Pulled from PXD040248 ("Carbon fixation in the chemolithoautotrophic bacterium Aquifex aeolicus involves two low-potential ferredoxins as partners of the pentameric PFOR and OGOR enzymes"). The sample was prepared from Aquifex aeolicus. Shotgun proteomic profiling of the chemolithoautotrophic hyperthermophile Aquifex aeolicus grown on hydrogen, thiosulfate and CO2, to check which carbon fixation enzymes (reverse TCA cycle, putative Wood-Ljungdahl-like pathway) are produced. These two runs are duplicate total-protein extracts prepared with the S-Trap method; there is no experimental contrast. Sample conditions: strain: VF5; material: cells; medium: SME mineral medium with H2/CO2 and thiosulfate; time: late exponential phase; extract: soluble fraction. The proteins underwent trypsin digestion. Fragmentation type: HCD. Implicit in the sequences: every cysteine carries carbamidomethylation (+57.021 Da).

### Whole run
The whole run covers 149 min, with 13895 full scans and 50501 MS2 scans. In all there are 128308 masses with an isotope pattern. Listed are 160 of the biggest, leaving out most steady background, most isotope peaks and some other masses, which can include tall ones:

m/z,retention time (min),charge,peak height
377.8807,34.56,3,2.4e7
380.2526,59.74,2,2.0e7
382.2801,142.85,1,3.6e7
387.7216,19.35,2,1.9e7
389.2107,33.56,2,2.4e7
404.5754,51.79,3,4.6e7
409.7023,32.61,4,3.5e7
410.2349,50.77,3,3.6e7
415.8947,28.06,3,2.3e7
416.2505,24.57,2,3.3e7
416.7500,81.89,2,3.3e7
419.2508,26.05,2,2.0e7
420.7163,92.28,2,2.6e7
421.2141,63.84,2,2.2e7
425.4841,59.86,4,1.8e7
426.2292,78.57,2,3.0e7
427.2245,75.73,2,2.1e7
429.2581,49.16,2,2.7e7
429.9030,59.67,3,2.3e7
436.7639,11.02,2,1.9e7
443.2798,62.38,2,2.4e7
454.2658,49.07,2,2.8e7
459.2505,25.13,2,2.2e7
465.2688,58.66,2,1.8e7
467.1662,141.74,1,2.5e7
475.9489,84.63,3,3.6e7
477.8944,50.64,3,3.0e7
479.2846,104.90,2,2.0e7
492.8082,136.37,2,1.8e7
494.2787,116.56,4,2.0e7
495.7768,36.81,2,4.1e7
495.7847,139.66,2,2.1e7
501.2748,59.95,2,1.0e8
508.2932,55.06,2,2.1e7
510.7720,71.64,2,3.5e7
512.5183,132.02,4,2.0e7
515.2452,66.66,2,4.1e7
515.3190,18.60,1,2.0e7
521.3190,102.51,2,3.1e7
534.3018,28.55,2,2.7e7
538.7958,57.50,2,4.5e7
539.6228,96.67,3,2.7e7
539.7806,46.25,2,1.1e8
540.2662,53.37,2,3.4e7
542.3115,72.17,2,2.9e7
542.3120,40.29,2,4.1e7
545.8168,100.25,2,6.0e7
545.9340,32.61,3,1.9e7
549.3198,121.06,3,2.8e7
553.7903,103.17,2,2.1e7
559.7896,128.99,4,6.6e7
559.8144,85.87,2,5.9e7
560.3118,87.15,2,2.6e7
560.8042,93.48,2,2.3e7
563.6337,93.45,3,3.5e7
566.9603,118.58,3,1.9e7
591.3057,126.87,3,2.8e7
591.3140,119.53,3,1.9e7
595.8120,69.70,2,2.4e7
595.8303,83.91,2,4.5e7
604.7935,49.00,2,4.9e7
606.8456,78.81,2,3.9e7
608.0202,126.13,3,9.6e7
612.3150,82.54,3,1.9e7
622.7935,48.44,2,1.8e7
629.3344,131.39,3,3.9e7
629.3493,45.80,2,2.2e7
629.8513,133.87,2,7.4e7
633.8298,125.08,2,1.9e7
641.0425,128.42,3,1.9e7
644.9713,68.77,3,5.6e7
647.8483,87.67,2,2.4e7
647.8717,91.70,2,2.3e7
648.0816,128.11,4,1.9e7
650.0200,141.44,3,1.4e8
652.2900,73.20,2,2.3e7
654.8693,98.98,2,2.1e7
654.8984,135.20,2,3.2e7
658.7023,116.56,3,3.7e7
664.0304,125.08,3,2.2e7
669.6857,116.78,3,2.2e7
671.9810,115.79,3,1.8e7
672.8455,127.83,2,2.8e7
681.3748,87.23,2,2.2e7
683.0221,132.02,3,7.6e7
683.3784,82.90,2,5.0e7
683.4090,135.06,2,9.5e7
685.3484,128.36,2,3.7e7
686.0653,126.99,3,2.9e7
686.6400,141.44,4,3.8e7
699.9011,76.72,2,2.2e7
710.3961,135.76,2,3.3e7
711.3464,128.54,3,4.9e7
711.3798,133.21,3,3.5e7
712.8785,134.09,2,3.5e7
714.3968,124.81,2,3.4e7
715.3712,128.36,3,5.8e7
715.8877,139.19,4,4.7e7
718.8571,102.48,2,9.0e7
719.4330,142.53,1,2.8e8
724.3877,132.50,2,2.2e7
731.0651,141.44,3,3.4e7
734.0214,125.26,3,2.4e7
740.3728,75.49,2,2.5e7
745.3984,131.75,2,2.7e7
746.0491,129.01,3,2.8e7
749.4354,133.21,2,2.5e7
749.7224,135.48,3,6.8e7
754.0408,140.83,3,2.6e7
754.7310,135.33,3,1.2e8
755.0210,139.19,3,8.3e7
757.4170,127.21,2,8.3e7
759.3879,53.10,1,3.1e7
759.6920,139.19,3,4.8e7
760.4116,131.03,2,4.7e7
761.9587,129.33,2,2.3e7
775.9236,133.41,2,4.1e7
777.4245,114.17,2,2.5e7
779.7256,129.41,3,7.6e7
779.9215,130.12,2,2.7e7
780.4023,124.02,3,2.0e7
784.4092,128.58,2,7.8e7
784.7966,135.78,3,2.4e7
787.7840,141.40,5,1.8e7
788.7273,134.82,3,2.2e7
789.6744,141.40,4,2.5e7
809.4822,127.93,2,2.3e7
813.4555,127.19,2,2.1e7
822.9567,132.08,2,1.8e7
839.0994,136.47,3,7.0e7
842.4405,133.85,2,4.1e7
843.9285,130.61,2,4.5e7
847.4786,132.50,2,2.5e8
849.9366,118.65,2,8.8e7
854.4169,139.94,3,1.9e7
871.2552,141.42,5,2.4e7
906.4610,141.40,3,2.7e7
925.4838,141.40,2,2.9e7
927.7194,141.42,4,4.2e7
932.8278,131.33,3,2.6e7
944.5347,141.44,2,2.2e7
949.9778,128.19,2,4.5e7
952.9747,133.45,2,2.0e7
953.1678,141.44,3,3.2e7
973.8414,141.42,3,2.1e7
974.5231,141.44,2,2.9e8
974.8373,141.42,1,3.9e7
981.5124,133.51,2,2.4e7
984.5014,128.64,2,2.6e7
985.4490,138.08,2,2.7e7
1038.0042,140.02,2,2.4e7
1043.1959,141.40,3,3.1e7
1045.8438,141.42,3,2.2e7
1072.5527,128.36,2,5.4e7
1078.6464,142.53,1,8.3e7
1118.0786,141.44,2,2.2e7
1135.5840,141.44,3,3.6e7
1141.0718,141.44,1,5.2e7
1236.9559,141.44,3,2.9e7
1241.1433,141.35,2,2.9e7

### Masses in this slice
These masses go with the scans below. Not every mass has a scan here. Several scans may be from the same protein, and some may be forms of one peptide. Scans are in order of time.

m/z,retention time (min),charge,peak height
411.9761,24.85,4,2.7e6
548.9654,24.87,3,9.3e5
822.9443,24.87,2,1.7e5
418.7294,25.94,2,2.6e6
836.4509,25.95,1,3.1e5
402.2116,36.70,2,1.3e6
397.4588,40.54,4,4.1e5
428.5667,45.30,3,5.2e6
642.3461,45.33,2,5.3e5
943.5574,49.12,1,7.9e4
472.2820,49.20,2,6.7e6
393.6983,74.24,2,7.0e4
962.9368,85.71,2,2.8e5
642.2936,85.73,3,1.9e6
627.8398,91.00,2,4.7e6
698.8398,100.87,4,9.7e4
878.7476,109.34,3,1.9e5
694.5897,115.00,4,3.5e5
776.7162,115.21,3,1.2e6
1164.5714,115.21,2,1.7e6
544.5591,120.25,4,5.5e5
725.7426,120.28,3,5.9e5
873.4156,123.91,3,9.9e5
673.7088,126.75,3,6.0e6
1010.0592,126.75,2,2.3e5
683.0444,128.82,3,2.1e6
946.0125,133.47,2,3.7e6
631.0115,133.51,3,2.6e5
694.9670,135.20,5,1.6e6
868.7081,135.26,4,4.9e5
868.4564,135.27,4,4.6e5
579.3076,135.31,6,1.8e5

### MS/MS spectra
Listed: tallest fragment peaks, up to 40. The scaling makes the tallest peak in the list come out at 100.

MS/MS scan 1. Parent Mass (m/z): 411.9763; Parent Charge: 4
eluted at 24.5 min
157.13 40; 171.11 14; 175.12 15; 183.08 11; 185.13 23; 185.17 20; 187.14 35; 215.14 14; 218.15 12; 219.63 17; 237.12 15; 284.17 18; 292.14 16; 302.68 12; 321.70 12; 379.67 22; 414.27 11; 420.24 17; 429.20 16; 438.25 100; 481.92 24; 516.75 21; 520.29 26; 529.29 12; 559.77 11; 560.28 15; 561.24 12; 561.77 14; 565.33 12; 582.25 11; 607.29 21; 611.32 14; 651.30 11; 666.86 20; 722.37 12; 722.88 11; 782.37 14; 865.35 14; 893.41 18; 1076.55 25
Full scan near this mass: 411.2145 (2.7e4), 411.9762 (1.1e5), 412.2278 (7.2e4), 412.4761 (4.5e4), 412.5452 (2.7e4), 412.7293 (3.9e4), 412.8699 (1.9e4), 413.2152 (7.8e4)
Peptide call: IAQGAKPGEGGQLPGHK - probable
Annotated peaks:
157.13: a2
185.13: b2
219.63: y4^2
284.17: y2
292.14: int(PGH)
420.24: y4-18
438.25: y4
666.86: y14^2
722.37: y15-17^2
1076.55: y11

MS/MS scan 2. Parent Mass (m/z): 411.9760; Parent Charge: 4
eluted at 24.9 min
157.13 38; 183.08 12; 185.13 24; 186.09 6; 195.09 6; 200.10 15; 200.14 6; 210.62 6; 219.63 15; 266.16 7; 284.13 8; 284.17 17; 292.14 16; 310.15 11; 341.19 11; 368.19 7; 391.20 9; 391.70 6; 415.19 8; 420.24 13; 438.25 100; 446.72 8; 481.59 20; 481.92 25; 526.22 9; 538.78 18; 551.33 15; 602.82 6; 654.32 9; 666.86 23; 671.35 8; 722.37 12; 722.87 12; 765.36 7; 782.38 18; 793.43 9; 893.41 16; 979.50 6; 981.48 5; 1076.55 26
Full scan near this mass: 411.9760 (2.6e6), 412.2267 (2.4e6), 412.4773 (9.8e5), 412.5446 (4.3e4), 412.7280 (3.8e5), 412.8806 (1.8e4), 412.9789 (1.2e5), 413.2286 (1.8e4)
Same precursor as scan 1 and at about the same time. Shared peaks include scan 1's b2, y2, y4, y4^2, y11 and y14^2.
Peptide call: IAQGAKPGEGGQLPGHK - confident
Annotated peaks:
157.13: a2
185.13: b2
186.09: int(QG)
195.09: int(GH)
200.10: int(AQ)
200.14: int(AK)
219.63: y4^2
266.16: y2-18
284.13: int(PGE)
284.17: y2
292.14: int(PGH)
341.19: y3
420.24: y4-18
438.25: y4
526.22: int(PGEGGQ)
538.78: y11^2
551.33: y5
602.82: y12^2
666.86: y14^2
722.37: y15-17^2
722.87: y15-17^2+i
793.43: y8
979.50: y10
1076.55: y11

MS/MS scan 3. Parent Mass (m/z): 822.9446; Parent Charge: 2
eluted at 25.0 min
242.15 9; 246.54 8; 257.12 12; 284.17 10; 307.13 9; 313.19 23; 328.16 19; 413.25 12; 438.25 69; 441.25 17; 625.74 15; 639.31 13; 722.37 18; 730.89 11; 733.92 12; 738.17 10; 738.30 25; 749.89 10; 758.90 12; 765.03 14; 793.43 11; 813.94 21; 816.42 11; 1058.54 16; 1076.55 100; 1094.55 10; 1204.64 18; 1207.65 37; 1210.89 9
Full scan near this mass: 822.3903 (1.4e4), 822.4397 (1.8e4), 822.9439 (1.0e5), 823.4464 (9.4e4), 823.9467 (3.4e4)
Same neutral mass as scan 2, at another charge and at about the same time. Shared peaks include scan 2's y2, y4, y8 and y11.
Peptide call: IAQGAKPGEGGQLPGHK - confident
Annotated peaks:
242.15: int(QL)
257.12: int(AQG)
284.17: y2
313.19: b3
328.16: int(AQGA)
413.25: a5
438.25: y4
441.25: b5
722.37: y15-17^2
730.89: y15^2
749.89: b16^2
793.43: y8
813.94: prec-18^2
1058.54: y11-18
1076.55: y11
1094.55: b12
1204.64: y12
1207.65: b13

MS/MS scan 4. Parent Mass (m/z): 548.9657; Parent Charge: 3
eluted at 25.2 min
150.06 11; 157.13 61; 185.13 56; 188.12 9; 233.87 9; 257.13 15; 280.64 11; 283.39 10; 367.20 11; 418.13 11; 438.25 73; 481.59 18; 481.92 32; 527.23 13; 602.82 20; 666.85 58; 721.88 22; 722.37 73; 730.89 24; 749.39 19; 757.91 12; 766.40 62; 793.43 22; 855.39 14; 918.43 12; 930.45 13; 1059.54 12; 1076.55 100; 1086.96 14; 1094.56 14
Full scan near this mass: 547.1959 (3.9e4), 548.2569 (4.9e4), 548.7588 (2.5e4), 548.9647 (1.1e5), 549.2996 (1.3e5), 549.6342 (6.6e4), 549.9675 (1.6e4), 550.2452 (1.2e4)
The same neutral mass as scan 2, at another charge and at about the same time. Recurring here: scan 2's b2, y4, y8, y11, y12^2 and y14^2.
Peptide call: IAQGAKPGEGGQLPGHK - confident
Annotated peaks:
157.13: a2
185.13: b2
257.13: int(AQG)
438.25: y4
602.82: y12^2
666.85: y14^2
721.88: y15-18^2
722.37: y15-17^2
730.89: y15^2
766.40: y16^2
793.43: y8
1076.55: y11
1094.56: b12

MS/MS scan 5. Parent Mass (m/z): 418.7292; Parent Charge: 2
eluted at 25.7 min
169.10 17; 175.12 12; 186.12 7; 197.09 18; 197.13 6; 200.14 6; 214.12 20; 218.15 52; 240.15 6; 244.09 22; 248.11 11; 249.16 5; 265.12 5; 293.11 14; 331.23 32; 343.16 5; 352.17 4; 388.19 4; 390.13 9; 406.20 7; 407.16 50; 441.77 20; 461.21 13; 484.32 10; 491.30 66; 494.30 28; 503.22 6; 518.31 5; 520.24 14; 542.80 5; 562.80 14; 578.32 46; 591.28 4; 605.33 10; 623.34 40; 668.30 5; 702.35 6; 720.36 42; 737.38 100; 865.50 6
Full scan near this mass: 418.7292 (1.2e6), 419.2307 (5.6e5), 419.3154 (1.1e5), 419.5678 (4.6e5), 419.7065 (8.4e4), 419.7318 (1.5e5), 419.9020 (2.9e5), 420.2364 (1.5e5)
Peptide call: VNEYIAK - confident
Annotated peaks:
186.12: a2
197.09: b2-17
200.14: y2-18
214.12: b2
218.15: y2
244.09: int(NE)
265.12: int(EY-28)
293.11: int(EY)
331.23: y3
343.16: b3
388.19: int(EYI-18)
406.20: int(EYI)
407.16: int(NEY)
494.30: y4
520.24: int(NEYI)
605.33: y5-18
623.34: y5
720.36: y6-17
737.38: y6

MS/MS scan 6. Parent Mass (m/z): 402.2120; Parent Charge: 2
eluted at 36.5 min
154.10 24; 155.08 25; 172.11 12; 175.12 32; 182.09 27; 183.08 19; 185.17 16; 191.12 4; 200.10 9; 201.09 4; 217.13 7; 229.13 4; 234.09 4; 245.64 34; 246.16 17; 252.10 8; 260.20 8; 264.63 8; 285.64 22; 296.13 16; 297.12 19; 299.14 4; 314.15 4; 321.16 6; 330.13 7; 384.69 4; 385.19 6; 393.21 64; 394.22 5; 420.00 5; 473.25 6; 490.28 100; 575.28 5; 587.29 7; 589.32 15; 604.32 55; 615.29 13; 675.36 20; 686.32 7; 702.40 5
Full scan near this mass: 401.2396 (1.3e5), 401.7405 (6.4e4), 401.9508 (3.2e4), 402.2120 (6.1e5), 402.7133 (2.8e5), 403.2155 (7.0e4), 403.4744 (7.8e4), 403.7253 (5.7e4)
Peptide call: QANPFAR - confident
Annotated peaks:
172.11: a2
175.12: y1
182.09: b2-18
183.08: b2-17
200.10: b2
229.13: y2-17
245.64: y4^2
246.16: y2
296.13: b3-18
297.12: b3-17
314.15: b3
393.21: prec-18^2
473.25: y4-17
490.28: y4
587.29: y5-17
604.32: y5
675.36: y6

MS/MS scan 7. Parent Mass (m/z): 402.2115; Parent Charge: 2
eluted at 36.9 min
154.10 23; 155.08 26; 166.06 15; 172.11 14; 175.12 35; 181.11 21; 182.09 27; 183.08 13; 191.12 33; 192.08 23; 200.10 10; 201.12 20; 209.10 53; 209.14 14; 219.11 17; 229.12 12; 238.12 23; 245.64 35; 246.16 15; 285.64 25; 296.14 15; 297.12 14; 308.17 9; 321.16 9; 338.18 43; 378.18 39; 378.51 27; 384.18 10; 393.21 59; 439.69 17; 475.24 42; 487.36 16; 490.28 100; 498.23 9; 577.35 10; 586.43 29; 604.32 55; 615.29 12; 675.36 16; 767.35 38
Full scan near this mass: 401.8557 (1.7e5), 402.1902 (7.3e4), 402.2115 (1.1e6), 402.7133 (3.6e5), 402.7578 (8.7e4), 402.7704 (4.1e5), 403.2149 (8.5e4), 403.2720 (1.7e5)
Same precursor as scan 6 and at about the same time. Shared peaks include scan 6's b2, y1, y2, y4, y4^2, y5 and y6.
Peptide call: QANPFAR - confident
Annotated peaks:
172.11: a2
175.12: y1
182.09: b2-18
183.08: b2-17
191.12: int(FA-28)
200.10: b2
219.11: int(FA)
245.64: y4^2
246.16: y2
296.14: b3-18
297.12: b3-17
338.18: y6^2
393.21: prec-18^2
490.28: y4
604.32: y5
675.36: y6

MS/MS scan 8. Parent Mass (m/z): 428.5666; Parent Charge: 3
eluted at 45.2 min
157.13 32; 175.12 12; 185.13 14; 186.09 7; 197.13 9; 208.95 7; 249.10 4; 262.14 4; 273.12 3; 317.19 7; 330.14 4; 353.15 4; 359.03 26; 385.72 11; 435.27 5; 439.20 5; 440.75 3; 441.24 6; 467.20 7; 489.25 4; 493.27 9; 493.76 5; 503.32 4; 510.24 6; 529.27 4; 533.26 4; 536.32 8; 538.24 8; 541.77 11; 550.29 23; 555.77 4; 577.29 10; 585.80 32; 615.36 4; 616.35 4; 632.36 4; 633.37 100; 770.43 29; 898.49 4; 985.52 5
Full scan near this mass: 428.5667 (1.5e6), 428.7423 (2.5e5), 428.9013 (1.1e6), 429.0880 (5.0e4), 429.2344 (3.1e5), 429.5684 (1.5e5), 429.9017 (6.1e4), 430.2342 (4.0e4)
Peptide call: LANSQHPTFIR - confident
Annotated peaks:
157.13: a2
175.12: y1
185.13: b2
186.09: int(AN)
273.12: int(ANS)
317.19: y5^2
330.14: int(NSQ)
353.15: int(SQH)
385.72: y6^2
435.27: y3
440.75: y7-18^2
441.24: y7-17^2
467.20: int(NSQH)
493.27: y8^2
536.32: y4
541.77: y9-17^2
550.29: y9^2
577.29: y10-17^2
585.80: y10^2
615.36: y5-18
616.35: y5-17
633.37: y5
770.43: y6
898.49: y7
985.52: y8

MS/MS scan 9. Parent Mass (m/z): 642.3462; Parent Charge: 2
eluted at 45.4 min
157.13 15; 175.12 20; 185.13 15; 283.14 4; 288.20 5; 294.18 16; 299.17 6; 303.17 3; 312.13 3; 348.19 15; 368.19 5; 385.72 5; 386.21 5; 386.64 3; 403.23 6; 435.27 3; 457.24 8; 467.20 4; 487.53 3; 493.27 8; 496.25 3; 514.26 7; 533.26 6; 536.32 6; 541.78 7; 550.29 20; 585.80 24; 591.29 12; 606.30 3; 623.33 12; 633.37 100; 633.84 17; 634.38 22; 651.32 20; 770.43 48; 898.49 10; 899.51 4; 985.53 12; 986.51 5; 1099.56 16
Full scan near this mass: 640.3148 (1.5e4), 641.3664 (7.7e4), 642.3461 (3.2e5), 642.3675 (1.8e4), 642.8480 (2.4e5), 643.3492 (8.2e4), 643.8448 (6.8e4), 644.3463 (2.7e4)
The same neutral mass as scan 8, in a different charge state and at about the same time. Recurring here: that scan's y5, y6, y6^2, y7, y8, y8^2, y9^2 and y10^2.
Peptide call: LANSQHPTFIR - confident
Annotated peaks:
157.13: a2
175.12: y1
185.13: b2
288.20: y2
299.17: b3
368.19: b4-18
385.72: y6^2
386.21: b4
435.27: y3
467.20: int(NSQH)
493.27: y8^2
496.25: b5-18
514.26: b5
536.32: y4
541.78: y9-17^2
550.29: y9^2
585.80: y10^2
633.37: y5
633.84: prec-17^2
651.32: b6
770.43: y6
898.49: y7
985.53: y8
1099.56: y9

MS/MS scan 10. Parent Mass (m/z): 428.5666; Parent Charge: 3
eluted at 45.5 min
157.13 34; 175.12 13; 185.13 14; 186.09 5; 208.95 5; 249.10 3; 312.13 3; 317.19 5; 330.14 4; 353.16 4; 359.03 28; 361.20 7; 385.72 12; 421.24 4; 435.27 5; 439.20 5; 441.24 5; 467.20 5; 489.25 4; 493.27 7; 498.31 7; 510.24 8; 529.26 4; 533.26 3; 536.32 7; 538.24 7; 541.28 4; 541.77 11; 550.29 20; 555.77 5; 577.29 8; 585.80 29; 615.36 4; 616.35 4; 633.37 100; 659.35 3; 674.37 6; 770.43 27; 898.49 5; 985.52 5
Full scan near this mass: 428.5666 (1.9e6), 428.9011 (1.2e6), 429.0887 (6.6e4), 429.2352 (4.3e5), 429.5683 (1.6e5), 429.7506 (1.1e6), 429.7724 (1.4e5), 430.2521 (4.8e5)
Same precursor as scan 8 and at about the same time. Recurring here: scan 8's y5^2, y6, y6^2, y7, y8, y8^2, y9^2 and y10^2.
Peptide call: LANSQHPTFIR - confident
Annotated peaks:
157.13: a2
175.12: y1
185.13: b2
186.09: int(AN)
312.13: int(NSQ-18)
317.19: y5^2
330.14: int(NSQ)
353.16: int(SQH)
385.72: y6^2
435.27: y3
441.24: y7-17^2
493.27: y8^2
536.32: y4
541.28: y9-18^2
541.77: y9-17^2
550.29: y9^2
577.29: y10-17^2
585.80: y10^2
615.36: y5-18
633.37: y5
770.43: y6
898.49: y7
985.52: y8

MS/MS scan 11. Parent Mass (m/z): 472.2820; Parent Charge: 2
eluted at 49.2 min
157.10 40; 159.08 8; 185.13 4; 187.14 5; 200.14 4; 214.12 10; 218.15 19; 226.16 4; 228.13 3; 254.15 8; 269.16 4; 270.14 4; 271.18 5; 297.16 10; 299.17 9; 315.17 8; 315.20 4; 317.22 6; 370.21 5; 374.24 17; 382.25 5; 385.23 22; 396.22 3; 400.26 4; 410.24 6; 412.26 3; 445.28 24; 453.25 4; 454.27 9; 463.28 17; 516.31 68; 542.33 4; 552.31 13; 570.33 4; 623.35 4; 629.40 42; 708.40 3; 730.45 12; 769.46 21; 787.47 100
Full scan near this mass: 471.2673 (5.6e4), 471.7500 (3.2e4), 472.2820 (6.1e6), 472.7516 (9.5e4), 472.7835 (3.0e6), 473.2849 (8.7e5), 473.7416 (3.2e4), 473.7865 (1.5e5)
Peptide call: GVGTIAAGVAK - confident
Annotated peaks:
157.10: b2
159.08: int(GT)
185.13: int(IA)
200.14: y2-18
214.12: b3
218.15: y2
228.13: int(AGV)
297.16: b4-18
299.17: int(AAGV)
315.17: b4
315.20: y7^2
317.22: y3
374.24: y4
385.23: y9-18^2
410.24: b5-18
445.28: y5
463.28: prec-18^2
516.31: y6
542.33: a7
552.31: b7-18
570.33: b7
629.40: y7
708.40: b9-18
730.45: y8
769.46: y9-18
787.47: y9

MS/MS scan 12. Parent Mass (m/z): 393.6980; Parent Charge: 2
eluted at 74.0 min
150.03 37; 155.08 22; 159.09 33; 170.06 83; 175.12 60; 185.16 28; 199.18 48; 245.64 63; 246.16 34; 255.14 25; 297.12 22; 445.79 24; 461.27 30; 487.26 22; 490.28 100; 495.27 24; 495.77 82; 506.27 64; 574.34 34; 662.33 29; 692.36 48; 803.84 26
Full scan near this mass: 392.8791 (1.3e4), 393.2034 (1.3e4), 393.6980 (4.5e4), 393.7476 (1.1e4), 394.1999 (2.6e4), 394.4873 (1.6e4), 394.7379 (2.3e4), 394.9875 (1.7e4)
Compared with scan 7, this peptide measures about 17.03 Da lighter. Shared peaks include scan 7's y1, y2, y4 and y4^2.
Peptide call: (pyro)-QANPFAR - probable
Annotated peaks:
155.08: a2
175.12: y1
245.64: y4^2
246.16: y2
297.12: b3
490.28: y4

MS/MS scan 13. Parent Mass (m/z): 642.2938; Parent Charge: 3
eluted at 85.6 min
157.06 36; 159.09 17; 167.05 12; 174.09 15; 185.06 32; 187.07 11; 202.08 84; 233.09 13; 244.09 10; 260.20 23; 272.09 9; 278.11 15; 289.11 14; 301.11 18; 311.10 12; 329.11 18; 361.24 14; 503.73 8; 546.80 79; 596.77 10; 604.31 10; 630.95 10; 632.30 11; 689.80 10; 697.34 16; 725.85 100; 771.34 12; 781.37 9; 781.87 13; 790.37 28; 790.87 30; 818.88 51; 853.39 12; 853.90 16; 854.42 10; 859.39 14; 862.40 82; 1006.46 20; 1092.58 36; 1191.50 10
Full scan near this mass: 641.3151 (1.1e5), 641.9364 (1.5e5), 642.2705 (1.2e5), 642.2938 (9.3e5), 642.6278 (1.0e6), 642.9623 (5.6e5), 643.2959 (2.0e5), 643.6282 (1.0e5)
Peptide call: SNSGEGGEDPERYWTIK - confident
Annotated peaks:
159.09: imm. W
174.09: a2
185.06: b2-17
187.07: int(GE)
202.08: b2
244.09: int(GEG)
260.20: y2
272.09: b3-17
289.11: b3
301.11: int(GEGG)
329.11: b4-17
361.24: y3
546.80: y8^2
604.31: y9^2
697.34: y11^2
725.85: y12^2
781.37: y13-18^2
781.87: y13-18^2+i
790.37: y13^2
790.87: y13^2+i
818.88: y14^2
853.39: y15-18^2
853.90: y15-18^2+i
862.40: y15^2
1092.58: y8

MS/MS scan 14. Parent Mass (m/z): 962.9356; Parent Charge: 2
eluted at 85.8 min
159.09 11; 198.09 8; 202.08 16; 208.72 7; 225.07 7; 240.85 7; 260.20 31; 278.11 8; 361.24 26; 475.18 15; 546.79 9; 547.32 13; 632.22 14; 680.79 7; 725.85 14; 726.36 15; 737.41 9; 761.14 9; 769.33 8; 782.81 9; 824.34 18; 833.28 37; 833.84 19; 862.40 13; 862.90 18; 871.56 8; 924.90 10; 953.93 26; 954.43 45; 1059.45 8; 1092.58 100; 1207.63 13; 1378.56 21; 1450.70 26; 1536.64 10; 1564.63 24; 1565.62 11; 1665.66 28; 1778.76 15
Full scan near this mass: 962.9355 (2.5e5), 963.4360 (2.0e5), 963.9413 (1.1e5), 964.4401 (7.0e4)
The same neutral mass as scan 13, at another charge and at about the same time. The peaks in common include scan 13's b2, y2, y3, y8, y8^2, y12^2 and y15^2.
Peptide call: SNSGEGGEDPERYWTIK - confident
Annotated peaks:
159.09: imm. W
202.08: b2
260.20: y2
361.24: y3
475.18: b5
546.79: y8^2
547.32: y4
725.85: y12^2
726.36: y12^2+i
782.81: b14^2
824.34: b15-18^2
833.28: b9
862.40: y15^2
862.90: y15^2+i
953.93: prec-18^2
954.43: prec-17^2
1092.58: y8
1207.63: y9
1378.56: b13
1450.70: y12
1536.64: a14
1564.63: b14
1665.66: b15
1778.76: b16

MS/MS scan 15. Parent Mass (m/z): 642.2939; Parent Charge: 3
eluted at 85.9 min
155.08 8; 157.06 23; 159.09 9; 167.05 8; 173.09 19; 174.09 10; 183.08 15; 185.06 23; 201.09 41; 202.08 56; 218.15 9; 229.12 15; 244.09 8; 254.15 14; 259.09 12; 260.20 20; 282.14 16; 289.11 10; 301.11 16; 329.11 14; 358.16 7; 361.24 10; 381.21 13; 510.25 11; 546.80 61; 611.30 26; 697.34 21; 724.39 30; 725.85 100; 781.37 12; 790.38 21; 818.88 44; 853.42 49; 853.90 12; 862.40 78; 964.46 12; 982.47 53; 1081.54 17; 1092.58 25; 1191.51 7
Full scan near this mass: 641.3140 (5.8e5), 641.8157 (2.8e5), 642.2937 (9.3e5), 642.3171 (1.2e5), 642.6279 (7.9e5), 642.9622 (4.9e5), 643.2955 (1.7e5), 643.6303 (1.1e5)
The same precursor as scan 13 and at about the same time. The peaks in common include that scan's y3, y8, y8^2, y11^2, y12^2, y13^2, y14^2 and y15^2.
Peptide call: SNSGEGGEDPERYWTIK - confident
Annotated peaks:
159.09: imm. W
174.09: a2
185.06: b2-17
202.08: b2
244.09: int(GEG)
260.20: y2
289.11: b3
301.11: int(GEGG)
329.11: b4-17
361.24: y3
546.80: y8^2
697.34: y11^2
725.85: y12^2
781.37: y13-18^2
790.38: y13^2
818.88: y14^2
862.40: y15^2
1092.58: y8

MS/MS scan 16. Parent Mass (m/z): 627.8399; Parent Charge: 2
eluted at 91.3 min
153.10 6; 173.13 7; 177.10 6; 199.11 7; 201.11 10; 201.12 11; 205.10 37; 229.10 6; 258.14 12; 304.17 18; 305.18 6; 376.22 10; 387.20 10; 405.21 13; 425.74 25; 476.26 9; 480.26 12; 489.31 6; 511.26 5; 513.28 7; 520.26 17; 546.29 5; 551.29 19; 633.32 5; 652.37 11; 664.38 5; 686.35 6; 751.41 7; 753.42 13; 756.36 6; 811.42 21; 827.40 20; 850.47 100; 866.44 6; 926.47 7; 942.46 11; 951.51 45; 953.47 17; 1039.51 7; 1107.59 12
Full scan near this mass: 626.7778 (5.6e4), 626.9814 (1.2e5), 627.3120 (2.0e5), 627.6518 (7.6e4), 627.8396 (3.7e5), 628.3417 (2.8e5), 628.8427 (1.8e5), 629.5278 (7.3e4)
Peptide call: FGVTPTYLASAK - confident
Annotated peaks:
177.10: a2
199.11: int(TP)
201.12: y2-17
205.10: b2
258.14: int(GVT)
304.17: b3
305.18: y3
376.22: y4
387.20: b4-18
405.21: b4
425.74: y8^2
476.26: y9^2
489.31: y5
546.29: int(PTYLA)
633.32: int(PTYLAS)
652.37: y6
753.42: y7
850.47: y8
951.51: y9
1107.59: y11

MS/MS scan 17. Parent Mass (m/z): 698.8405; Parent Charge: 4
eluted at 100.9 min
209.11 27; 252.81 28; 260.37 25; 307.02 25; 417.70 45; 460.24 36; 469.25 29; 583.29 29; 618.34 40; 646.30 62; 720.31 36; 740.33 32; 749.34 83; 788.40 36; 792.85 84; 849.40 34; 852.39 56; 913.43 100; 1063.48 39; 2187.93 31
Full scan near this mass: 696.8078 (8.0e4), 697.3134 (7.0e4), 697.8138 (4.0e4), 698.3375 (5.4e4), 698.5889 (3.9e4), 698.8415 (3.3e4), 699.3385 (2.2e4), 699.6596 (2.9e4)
Peptide call: RFVTGGM(ox)SLGALSPEAHETIAEACNR isolated at M+2 - probable
Annotated peaks:
417.70: b8-18^2
618.34: b6
720.31: y6
740.33: y13-18^2
749.34: y13^2
792.85: y14^2
849.40: y15^2
852.39: b8
913.43: y17^2
1063.48: y9

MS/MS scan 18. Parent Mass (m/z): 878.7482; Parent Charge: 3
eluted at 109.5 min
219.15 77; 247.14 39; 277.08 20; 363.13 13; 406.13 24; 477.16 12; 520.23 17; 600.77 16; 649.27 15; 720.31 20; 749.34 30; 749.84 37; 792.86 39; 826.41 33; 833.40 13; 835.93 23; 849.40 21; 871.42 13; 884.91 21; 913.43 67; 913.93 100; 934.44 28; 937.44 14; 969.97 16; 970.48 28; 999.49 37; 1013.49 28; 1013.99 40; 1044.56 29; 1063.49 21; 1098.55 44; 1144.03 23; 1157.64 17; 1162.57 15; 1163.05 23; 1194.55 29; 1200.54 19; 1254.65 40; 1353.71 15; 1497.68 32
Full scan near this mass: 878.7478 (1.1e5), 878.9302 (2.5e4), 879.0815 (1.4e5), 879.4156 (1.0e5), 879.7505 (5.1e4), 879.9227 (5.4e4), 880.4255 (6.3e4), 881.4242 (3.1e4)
Peptide call: FVTGGM(ox)SLGALSPEAHETIAEACNR - confident
Annotated peaks:
219.15: a2
247.14: b2
363.13: int(TGGM(ox))
520.23: y4
600.77: y10^2
649.27: y5
720.31: y6
749.34: y13^2
749.84: y13^2+i
792.86: y14^2
833.40: y7
849.40: y15^2
884.91: y16^2
913.43: y17^2
913.93: y17^2+i
934.44: y8
937.44: b10
969.97: y18^2
970.48: y18^2+i
1013.49: y19^2
1013.99: y19^2+i
1063.49: y9
1144.03: y22^2
1194.55: y23^2
1200.54: y10
1497.68: y13

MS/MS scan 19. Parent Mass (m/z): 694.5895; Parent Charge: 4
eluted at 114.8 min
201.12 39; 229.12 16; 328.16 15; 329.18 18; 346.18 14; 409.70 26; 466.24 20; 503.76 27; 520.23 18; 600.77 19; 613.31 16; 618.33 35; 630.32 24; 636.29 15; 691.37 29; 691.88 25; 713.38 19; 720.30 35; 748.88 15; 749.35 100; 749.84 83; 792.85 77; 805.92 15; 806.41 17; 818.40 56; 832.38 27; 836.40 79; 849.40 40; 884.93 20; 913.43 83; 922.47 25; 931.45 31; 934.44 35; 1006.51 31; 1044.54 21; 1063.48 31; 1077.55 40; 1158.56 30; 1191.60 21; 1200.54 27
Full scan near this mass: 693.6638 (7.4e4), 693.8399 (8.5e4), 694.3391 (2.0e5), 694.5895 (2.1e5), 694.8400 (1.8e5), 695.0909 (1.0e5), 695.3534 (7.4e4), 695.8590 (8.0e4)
Peptide call: RFVTGGMSLGALSPEAHETIAEACNR isolated at M+1 - confident
Annotated peaks:
201.12: int(VT)
329.18: int(SLGA)
409.70: b8-18^2
466.24: b9-18^2
503.76: b10^2
520.23: y4
600.77: y10^2
618.33: b6
630.32: b13-18^2
636.29: y11^2
720.30: y6
792.85: y14^2
818.40: b8-18
836.40: b8
849.40: y15^2
913.43: y17^2
934.44: y8
1006.51: b10
1063.48: y9
1077.55: b11
1200.54: y10

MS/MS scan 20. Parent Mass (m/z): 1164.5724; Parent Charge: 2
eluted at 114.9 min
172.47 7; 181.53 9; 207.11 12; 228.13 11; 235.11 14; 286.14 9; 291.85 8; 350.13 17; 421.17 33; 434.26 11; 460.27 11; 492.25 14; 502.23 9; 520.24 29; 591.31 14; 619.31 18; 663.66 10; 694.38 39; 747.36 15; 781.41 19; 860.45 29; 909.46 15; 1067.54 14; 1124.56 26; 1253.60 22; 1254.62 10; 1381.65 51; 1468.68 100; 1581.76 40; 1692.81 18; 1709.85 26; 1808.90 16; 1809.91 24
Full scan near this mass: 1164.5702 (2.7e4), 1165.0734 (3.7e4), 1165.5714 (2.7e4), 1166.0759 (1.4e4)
Peptide call: AYADVVQISGAEGGTGASPYSSIK - confident
Annotated peaks:
207.11: a2
228.13: int(VQ)
235.11: b2
286.14: int(ADV)
350.13: int(YAD)
421.17: b4
434.26: y4
492.25: a5
502.23: b5-18
520.24: b5
591.31: a6
619.31: b6
694.38: y6
747.36: b7
781.41: y7
860.45: b8
909.46: y9
1067.54: y11
1124.56: y12
1253.60: y13
1381.65: y15
1468.68: y16
1581.76: y17
1692.81: y18-17
1709.85: y18
1808.90: y19
1809.91: y19+i

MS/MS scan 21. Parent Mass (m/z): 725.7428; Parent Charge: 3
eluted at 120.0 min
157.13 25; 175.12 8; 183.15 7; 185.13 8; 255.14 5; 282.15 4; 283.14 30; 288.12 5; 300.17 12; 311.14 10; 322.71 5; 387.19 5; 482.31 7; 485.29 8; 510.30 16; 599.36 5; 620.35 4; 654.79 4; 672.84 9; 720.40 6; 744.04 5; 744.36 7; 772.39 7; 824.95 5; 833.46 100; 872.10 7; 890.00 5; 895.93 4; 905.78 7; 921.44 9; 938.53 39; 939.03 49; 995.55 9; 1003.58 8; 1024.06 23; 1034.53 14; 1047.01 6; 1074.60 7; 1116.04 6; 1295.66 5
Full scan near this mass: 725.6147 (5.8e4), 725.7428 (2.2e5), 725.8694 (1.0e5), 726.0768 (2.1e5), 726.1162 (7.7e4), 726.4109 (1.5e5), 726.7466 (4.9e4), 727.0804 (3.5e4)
Peptide call: KGNPIPIEEVEPVESILRR - confident
Annotated peaks:
175.12: y1
282.15: b3-18
283.14: b3-17
300.17: b3
322.71: y5^2
482.31: a5
485.29: y8^2
510.30: b5
599.36: y10^2
824.95: y14-17^2
833.46: y14^2
890.00: y15^2
938.53: y16^2
939.03: y16^2+i
995.55: y17^2
1024.06: y18^2

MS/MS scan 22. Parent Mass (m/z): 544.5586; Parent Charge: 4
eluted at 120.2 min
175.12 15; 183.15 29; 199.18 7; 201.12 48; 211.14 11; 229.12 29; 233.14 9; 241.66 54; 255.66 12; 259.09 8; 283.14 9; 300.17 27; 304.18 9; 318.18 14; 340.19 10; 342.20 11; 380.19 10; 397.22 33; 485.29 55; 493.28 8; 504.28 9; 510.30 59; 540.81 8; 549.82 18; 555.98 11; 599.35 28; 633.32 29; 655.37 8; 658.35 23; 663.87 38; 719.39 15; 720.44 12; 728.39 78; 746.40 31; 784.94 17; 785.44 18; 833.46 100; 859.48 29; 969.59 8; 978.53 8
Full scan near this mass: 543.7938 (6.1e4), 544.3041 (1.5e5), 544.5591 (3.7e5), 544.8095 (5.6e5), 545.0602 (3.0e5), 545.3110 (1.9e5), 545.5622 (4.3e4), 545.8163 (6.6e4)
Same neutral mass as scan 21, at another charge and at about the same time. Recurring here: scan 21's b3, b5, y1, y8^2, y10^2 and y14^2.
Peptide call: KGNPIPIEEVEPVESILRR - confident
Annotated peaks:
175.12: y1
183.15: int(PI-28)
201.12: int(SI)
211.14: int(PI)
229.12: int(EV)
255.66: b5^2
259.09: int(EE)
283.14: b3-17
300.17: b3
304.18: b6^2
340.19: int(PIE)
380.19: b4-17
397.22: b4
485.29: y8^2
493.28: b5-17
510.30: b5
540.81: y9-18^2
549.82: y9^2
555.98: y14^3
599.35: y10^2
663.87: y11^2
719.39: y12-18^2
720.44: b7
728.39: y12^2
784.94: y13^2
785.44: y13^2+i
833.46: y14^2
969.59: y8
978.53: b9

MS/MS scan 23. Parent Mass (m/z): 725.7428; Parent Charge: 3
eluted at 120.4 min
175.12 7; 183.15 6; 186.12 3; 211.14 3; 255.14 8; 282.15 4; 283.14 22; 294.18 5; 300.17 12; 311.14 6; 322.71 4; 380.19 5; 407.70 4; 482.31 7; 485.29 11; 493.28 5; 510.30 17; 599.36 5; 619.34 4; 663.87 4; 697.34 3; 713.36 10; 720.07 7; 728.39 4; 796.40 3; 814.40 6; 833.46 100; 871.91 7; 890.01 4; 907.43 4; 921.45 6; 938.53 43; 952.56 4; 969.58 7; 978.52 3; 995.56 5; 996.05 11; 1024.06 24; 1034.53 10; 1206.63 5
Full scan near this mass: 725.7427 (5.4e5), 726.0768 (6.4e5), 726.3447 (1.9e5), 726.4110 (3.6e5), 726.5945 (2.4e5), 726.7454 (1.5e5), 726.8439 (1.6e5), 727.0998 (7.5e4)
The same precursor as scan 21 and at about the same time. Recurring here: scan 21's y1, y5^2, y8^2, y14^2, y15^2, y16^2, y17^2 and y18^2.
Peptide call: KGNPIPIEEVEPVESILRR - confident
Annotated peaks:
175.12: y1
183.15: int(PI-28)
186.12: b2
211.14: int(PI)
282.15: b3-18
283.14: b3-17
300.17: b3
322.71: y5^2
380.19: b4-17
482.31: a5
485.29: y8^2
493.28: b5-17
510.30: b5
663.87: y11^2
697.34: int(PIEEVE)
720.07: prec-17^3
728.39: y12^2
833.46: y14^2
890.01: y15^2
938.53: y16^2
952.56: y8-17
969.58: y8
978.52: b9
995.56: y17^2
996.05: y17^2+i
1024.06: y18^2
1206.63: b11

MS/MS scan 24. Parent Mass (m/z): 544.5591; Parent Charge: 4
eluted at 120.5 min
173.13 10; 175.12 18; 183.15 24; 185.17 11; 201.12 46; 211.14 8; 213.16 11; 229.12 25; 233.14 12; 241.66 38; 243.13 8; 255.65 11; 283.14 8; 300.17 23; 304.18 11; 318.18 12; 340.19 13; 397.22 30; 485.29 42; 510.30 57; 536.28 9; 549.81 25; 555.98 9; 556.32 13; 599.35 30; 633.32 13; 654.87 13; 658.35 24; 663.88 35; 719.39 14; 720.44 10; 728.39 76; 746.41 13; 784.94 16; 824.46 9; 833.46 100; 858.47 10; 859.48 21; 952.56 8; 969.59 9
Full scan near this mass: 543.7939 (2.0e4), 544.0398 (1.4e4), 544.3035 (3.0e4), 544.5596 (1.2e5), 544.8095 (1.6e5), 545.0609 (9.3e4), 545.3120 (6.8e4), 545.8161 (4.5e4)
Same neutral mass as scan 21, in a different charge state. Recurring here: that scan's b3, b5, y1, y8^2, y10^2 and y14^2.
Peptide call: KGNPIPIEEVEPVESILRR - confident
Annotated peaks:
173.13: int(SI-28)
175.12: y1
183.15: int(PI-28)
201.12: int(SI)
211.14: int(PI)
229.12: int(EV)
243.13: int(IE)
255.65: b5^2
283.14: b3-17
300.17: b3
304.18: b6^2
340.19: int(PIE)
397.22: b4
485.29: y8^2
510.30: b5
549.81: y9^2
555.98: y14^3
599.35: y10^2
654.87: y11-18^2
663.88: y11^2
719.39: y12-18^2
720.44: b7
728.39: y12^2
784.94: y13^2
824.46: y14-18^2
833.46: y14^2
952.56: y8-17
969.59: y8

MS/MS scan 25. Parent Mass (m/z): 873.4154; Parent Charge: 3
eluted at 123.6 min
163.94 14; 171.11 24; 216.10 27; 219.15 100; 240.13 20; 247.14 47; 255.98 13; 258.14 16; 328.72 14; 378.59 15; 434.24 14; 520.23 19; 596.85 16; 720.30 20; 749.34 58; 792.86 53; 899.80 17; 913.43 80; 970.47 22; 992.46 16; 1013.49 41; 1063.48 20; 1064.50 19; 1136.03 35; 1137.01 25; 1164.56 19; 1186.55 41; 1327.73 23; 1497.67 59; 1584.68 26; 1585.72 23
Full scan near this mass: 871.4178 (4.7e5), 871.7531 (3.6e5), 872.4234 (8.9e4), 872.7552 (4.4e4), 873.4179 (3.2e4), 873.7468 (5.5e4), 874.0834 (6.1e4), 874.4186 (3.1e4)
Against scan 18, the neutral mass is about 16.00 Da lighter. Recurring here: scan 18's y4, y6, y9, y13, y13^2, y14^2, y17^2 and y19^2. Shifted by that mass, divided by the ion's charge: scan 18's y22^2 to 1136.03, y23^2 to 1186.55.
Peptide call: FVTGGMSLGALSPEAHETIAEACNR - probable
Annotated peaks:
171.11: int(LG)
216.10: int(TGG)
219.15: a2
240.13: int(VTG-18)
247.14: b2
258.14: int(VTG)
520.23: y4
720.30: y6
749.34: y13^2
792.86: y14^2
913.43: y17^2
1013.49: y19^2
1063.48: y9
1136.03: y22^2
1186.55: y23^2
1497.67: y13
1584.68: y14

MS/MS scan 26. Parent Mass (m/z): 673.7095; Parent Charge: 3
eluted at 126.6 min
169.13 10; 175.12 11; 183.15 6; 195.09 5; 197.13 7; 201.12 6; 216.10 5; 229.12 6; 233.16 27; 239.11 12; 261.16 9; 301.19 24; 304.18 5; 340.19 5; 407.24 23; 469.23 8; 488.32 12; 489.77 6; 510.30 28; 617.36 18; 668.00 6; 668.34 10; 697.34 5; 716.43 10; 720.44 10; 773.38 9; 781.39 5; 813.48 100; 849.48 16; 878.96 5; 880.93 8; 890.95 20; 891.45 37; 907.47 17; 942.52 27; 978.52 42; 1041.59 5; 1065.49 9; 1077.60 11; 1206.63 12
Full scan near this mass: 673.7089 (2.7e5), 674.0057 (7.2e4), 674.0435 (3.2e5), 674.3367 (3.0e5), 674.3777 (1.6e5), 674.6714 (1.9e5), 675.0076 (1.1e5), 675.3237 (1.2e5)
Relative to scan 22, this peptide measures about 156.10 Da lighter. The peaks in common include that scan's b5, b6^2, b7, b9 and y1. Moved by the same mass, divided by the ion's charge: scan 22's y8 to 813.48 (y7 here), y8^2 to 407.24 (y7^2 here).
Peptide call: KGNPIPIEEVEPVESILR - confident
Annotated peaks:
169.13: int(PV-28)
175.12: y1
197.13: int(PV)
201.12: int(SI)
229.12: int(EV)
304.18: b6^2
340.19: int(PIE)
407.24: y7^2
469.23: int(PIEE)
488.32: y4
489.77: b9^2
510.30: b5
617.36: y5
697.34: int(PIEEVE)
716.43: y6
720.44: b7
813.48: y7
849.48: b8
942.52: y8
978.52: b9
1041.59: y9
1077.60: b10
1206.63: b11

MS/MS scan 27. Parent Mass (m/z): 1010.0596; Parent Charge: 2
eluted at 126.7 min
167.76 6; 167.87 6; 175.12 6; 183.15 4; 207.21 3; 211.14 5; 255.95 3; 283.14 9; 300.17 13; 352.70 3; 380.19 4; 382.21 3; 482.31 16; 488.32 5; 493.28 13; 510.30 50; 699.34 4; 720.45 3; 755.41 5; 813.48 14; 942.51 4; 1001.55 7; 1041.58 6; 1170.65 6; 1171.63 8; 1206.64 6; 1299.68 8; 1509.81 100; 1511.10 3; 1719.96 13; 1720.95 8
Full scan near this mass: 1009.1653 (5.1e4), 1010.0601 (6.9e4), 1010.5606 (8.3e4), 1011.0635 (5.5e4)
Same neutral mass as scan 26, at another charge and at about the same time. The peaks in common include that scan's b5, b7, b11, y1, y4, y7, y8 and y9.
Peptide call: KGNPIPIEEVEPVESILR - confident
Annotated peaks:
175.12: y1
183.15: int(PI-28)
211.14: int(PI)
283.14: b3-17
300.17: b3
380.19: b4-17
382.21: int(GNPI)
482.31: a5
488.32: y4
493.28: b5-17
510.30: b5
720.45: b7
755.41: y13^2
813.48: y7
942.51: y8
1001.55: prec-17^2
1041.58: y9
1170.65: y10
1206.64: b11
1299.68: y11
1509.81: y13
1719.96: y15

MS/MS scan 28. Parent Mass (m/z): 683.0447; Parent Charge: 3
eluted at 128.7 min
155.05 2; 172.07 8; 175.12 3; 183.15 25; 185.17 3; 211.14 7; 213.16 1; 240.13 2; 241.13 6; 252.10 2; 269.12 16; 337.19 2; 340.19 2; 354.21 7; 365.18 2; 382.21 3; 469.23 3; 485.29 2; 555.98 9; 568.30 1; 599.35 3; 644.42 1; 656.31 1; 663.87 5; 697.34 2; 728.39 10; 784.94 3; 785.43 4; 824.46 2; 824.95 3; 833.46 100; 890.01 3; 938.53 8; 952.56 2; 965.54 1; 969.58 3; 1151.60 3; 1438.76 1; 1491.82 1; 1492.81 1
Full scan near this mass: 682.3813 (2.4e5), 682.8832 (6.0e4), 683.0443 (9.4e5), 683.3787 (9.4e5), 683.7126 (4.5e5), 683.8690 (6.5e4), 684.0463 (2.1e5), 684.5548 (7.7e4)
Compared with scan 22, this peptide measures about 128.09 Da lighter. Recurring here: scan 22's y1, y8, y8^2, y10^2, y11^2, y12^2, y13^2 and y14^2. Moved by the same mass: that scan's b3 to 172.07 (b2 here), b4 to 269.12 (b3 here), b5 to 382.21 (b4 here).
Peptide call: GNPIPIEEVEPVESILRR - confident
Annotated peaks:
155.05: b2-17
172.07: b2
175.12: y1
183.15: int(PI-28)
211.14: int(PI)
241.13: a3
252.10: b3-17
269.12: b3
340.19: int(PIE)
354.21: a4
365.18: b4-17
382.21: b4
469.23: int(PIEE)
485.29: y8^2
568.30: int(PIEEV)
599.35: y10^2
644.42: y5
663.87: y11^2
697.34: int(PIEEVE)
728.39: y12^2
784.94: y13^2
785.43: y13^2+i
824.46: y14-18^2
824.95: y14-17^2
833.46: y14^2
890.01: y15^2
938.53: y16^2
952.56: y8-17
969.58: y8
1438.76: y12-17

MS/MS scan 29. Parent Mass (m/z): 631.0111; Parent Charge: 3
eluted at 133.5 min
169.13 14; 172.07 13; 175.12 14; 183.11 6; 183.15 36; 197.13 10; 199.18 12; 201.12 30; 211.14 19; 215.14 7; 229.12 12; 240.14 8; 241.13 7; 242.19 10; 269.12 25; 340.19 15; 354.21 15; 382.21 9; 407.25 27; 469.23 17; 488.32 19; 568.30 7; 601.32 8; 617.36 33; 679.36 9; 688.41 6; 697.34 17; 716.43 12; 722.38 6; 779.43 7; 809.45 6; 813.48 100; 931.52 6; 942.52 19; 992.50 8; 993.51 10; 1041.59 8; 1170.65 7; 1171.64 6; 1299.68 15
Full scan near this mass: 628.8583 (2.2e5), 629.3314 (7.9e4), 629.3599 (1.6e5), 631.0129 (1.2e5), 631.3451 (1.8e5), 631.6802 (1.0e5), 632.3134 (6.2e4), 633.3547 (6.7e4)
Against scan 27, the neutral mass is about 128.09 Da lighter. The peaks in common include that scan's y1, y4, y7, y8, y9 and y11. Shifted by that mass: that scan's b3 to 172.07 (b2 here), b5 to 382.21 (b4 here).
Peptide call: GNPIPIEEVEPVESILR - confident
Annotated peaks:
169.13: int(PV-28)
172.07: b2
175.12: y1
183.11: int(SI-18)
183.15: int(PI-28)
197.13: int(PV)
201.12: int(SI)
211.14: int(PI)
229.12: int(EV)
241.13: a3
269.12: b3
340.19: int(PIE)
354.21: a4
382.21: b4
407.25: y7^2
469.23: int(PIEE)
488.32: y4
568.30: int(PIEEV)
617.36: y5
679.36: int(PIPIEE)
697.34: int(PIEEVE)
716.43: y6
813.48: y7
942.52: y8
1041.59: y9
1299.68: y11

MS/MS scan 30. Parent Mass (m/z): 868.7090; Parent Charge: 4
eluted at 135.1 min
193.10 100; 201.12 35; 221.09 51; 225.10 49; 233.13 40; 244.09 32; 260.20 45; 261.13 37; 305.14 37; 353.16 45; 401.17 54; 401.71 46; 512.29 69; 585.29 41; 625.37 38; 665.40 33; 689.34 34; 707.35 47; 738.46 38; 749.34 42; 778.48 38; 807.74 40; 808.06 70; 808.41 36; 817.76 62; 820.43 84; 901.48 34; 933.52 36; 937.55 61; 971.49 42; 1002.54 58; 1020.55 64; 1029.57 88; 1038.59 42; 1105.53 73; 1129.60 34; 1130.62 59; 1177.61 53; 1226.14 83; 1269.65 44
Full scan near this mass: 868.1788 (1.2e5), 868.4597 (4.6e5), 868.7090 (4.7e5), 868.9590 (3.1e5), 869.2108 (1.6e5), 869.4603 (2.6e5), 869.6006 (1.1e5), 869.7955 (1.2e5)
Peptide call: HSQPGVTLISPPPHHDIYSIEDLAQLIHDLK isolated at M+1 - probable
Annotated peaks:
201.12: int(VT)
225.10: b2
260.20: y2
353.16: b3
401.71: b8-18^2
512.29: y4
625.37: y5
689.34: b7-18
707.35: b7
738.46: y6
807.74: b22^3
817.76: y21^3
820.43: b8
933.52: b9
937.55: y8
1002.54: b10-18
1020.55: b10
1177.61: y20^2
1226.14: y21^2
1269.65: y22^2

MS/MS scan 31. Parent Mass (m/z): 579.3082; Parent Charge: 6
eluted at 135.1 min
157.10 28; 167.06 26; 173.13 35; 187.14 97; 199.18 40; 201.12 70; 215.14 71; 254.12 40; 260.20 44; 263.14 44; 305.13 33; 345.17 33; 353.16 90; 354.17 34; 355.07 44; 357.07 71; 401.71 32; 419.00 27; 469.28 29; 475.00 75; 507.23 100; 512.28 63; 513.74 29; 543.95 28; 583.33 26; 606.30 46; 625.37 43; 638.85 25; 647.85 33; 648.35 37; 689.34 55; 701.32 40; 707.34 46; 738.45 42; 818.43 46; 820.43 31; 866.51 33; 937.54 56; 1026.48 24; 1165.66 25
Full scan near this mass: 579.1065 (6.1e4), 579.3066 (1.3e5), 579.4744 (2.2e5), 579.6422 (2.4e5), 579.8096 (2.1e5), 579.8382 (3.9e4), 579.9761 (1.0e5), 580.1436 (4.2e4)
Peptide call: HSQPGVTLISPPPHHDIYSIEDLAQLIHDLK - probable
Annotated peaks:
157.10: int(GV)
173.13: int(VT-28)
187.14: int(TL-28)
201.12: int(VT)
215.14: int(TL)
254.12: b5^2
260.20: y2
345.17: b7-18^2
353.16: b3
354.17: b7^2
401.71: b8-18^2
469.28: y8^2
507.23: b5
512.28: y4
583.33: y10^2
606.30: b6
625.37: y5
638.85: y11-18^2
647.85: y11^2
648.35: y11^2+i
689.34: b7-18
707.34: b7
738.45: y6
820.43: b8
866.51: y7
937.54: y8
1165.66: y10

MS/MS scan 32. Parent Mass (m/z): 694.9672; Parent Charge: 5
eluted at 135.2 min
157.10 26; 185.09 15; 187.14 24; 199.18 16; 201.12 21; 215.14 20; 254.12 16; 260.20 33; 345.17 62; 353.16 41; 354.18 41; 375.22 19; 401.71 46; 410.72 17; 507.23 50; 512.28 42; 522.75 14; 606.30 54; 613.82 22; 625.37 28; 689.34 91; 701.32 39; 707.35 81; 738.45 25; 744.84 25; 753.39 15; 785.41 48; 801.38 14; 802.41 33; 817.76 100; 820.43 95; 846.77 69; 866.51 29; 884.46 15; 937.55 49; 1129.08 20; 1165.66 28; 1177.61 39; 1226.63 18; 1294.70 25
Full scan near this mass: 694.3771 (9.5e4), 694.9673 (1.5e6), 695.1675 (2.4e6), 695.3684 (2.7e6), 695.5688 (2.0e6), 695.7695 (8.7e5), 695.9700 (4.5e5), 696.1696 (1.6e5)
Same neutral mass as scan 31, at another charge and at about the same time. Recurring here: scan 31's b8, y2, y4, y5, y6, y7, y8 and y10.
Peptide call: HSQPGVTLISPPPHHDIYSIEDLAQLIHDLK - confident
Annotated peaks:
157.10: int(GV)
185.09: int(SP)
187.14: int(TL-28)
201.12: int(VT)
215.14: int(TL)
254.12: b5^2
260.20: y2
345.17: b7-18^2
353.16: b3
354.18: b7^2
375.22: y3
401.71: b8-18^2
410.72: b8^2
507.23: b5
512.28: y4
606.30: b6
625.37: y5
689.34: b7-18
707.35: b7
738.45: y6
785.41: y20^3
802.41: b8-18
817.76: y21^3
820.43: b8
846.77: y22^3
866.51: y7
884.46: y23^3
937.55: y8
1129.08: y19^2
1165.66: y10
1177.61: y20^2
1294.70: y11

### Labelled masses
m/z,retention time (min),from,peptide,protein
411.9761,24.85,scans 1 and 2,IAQGAKPGEGGQLPGHK,gltB
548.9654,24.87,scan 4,IAQGAKPGEGGQLPGHK,gltB
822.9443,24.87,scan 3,IAQGAKPGEGGQLPGHK,gltB
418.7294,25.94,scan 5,VNEYIAK,gltB
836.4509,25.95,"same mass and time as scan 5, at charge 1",VNEYIAK,gltB
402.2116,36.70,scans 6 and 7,QANPFAR,gltB
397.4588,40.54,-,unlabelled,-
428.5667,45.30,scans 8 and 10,LANSQHPTFIR,gltB
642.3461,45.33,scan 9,LANSQHPTFIR,gltB
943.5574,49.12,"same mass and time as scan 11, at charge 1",GVGTIAAGVAK,gltB
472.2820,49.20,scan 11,GVGTIAAGVAK,gltB
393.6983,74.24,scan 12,(pyro)-QANPFAR,gltB
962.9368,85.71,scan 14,SNSGEGGEDPERYWTIK,gltB
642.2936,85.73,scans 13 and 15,SNSGEGGEDPERYWTIK,gltB
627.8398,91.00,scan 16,FGVTPTYLASAK,gltB
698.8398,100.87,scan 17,RFVTGGM(ox)SLGALSPEAHETIAEACNR isolated at M+2,gltB
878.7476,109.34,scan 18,FVTGGM(ox)SLGALSPEAHETIAEACNR,gltB
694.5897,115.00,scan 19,RFVTGGMSLGALSPEAHETIAEACNR isolated at M+1,gltB
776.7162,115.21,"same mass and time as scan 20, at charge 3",AYADVVQISGAEGGTGASPYSSIK,gltB
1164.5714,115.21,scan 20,AYADVVQISGAEGGTGASPYSSIK,gltB
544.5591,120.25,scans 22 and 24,KGNPIPIEEVEPVESILRR,gltB
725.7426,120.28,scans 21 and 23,KGNPIPIEEVEPVESILRR,gltB
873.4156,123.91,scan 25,FVTGGMSLGALSPEAHETIAEACNR,gltB
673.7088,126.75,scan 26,KGNPIPIEEVEPVESILR,gltB
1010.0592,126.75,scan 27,KGNPIPIEEVEPVESILR,gltB
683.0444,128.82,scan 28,GNPIPIEEVEPVESILRR,gltB
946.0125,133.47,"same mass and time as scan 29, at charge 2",GNPIPIEEVEPVESILR,gltB
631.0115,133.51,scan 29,GNPIPIEEVEPVESILR,gltB
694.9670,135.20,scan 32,HSQPGVTLISPPPHHDIYSIEDLAQLIHDLK,gltB
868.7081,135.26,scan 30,HSQPGVTLISPPPHHDIYSIEDLAQLIHDLK isolated at M+1,gltB
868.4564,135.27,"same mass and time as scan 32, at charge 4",HSQPGVTLISPPPHHDIYSIEDLAQLIHDLK,gltB
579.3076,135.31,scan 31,HSQPGVTLISPPPHHDIYSIEDLAQLIHDLK,gltB

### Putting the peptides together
- Scans 1, 2, 3, 4, 5, 6, 7, 8, 9, 10, 11, 12, 13, 14, 15, 16, 17, 18, 19, 20, 21, 22, 23, 24, 25, 26, 27, 28, 29, 30, 31 and 32: 15 peptides of Glutamate synthase [NADPH] large chain (gltB, O67512). These scans cover residues 837-847, 854-897, 902-918, 930-941, 947-970, 973-1010 and 1020-1054 of its 1493 residues.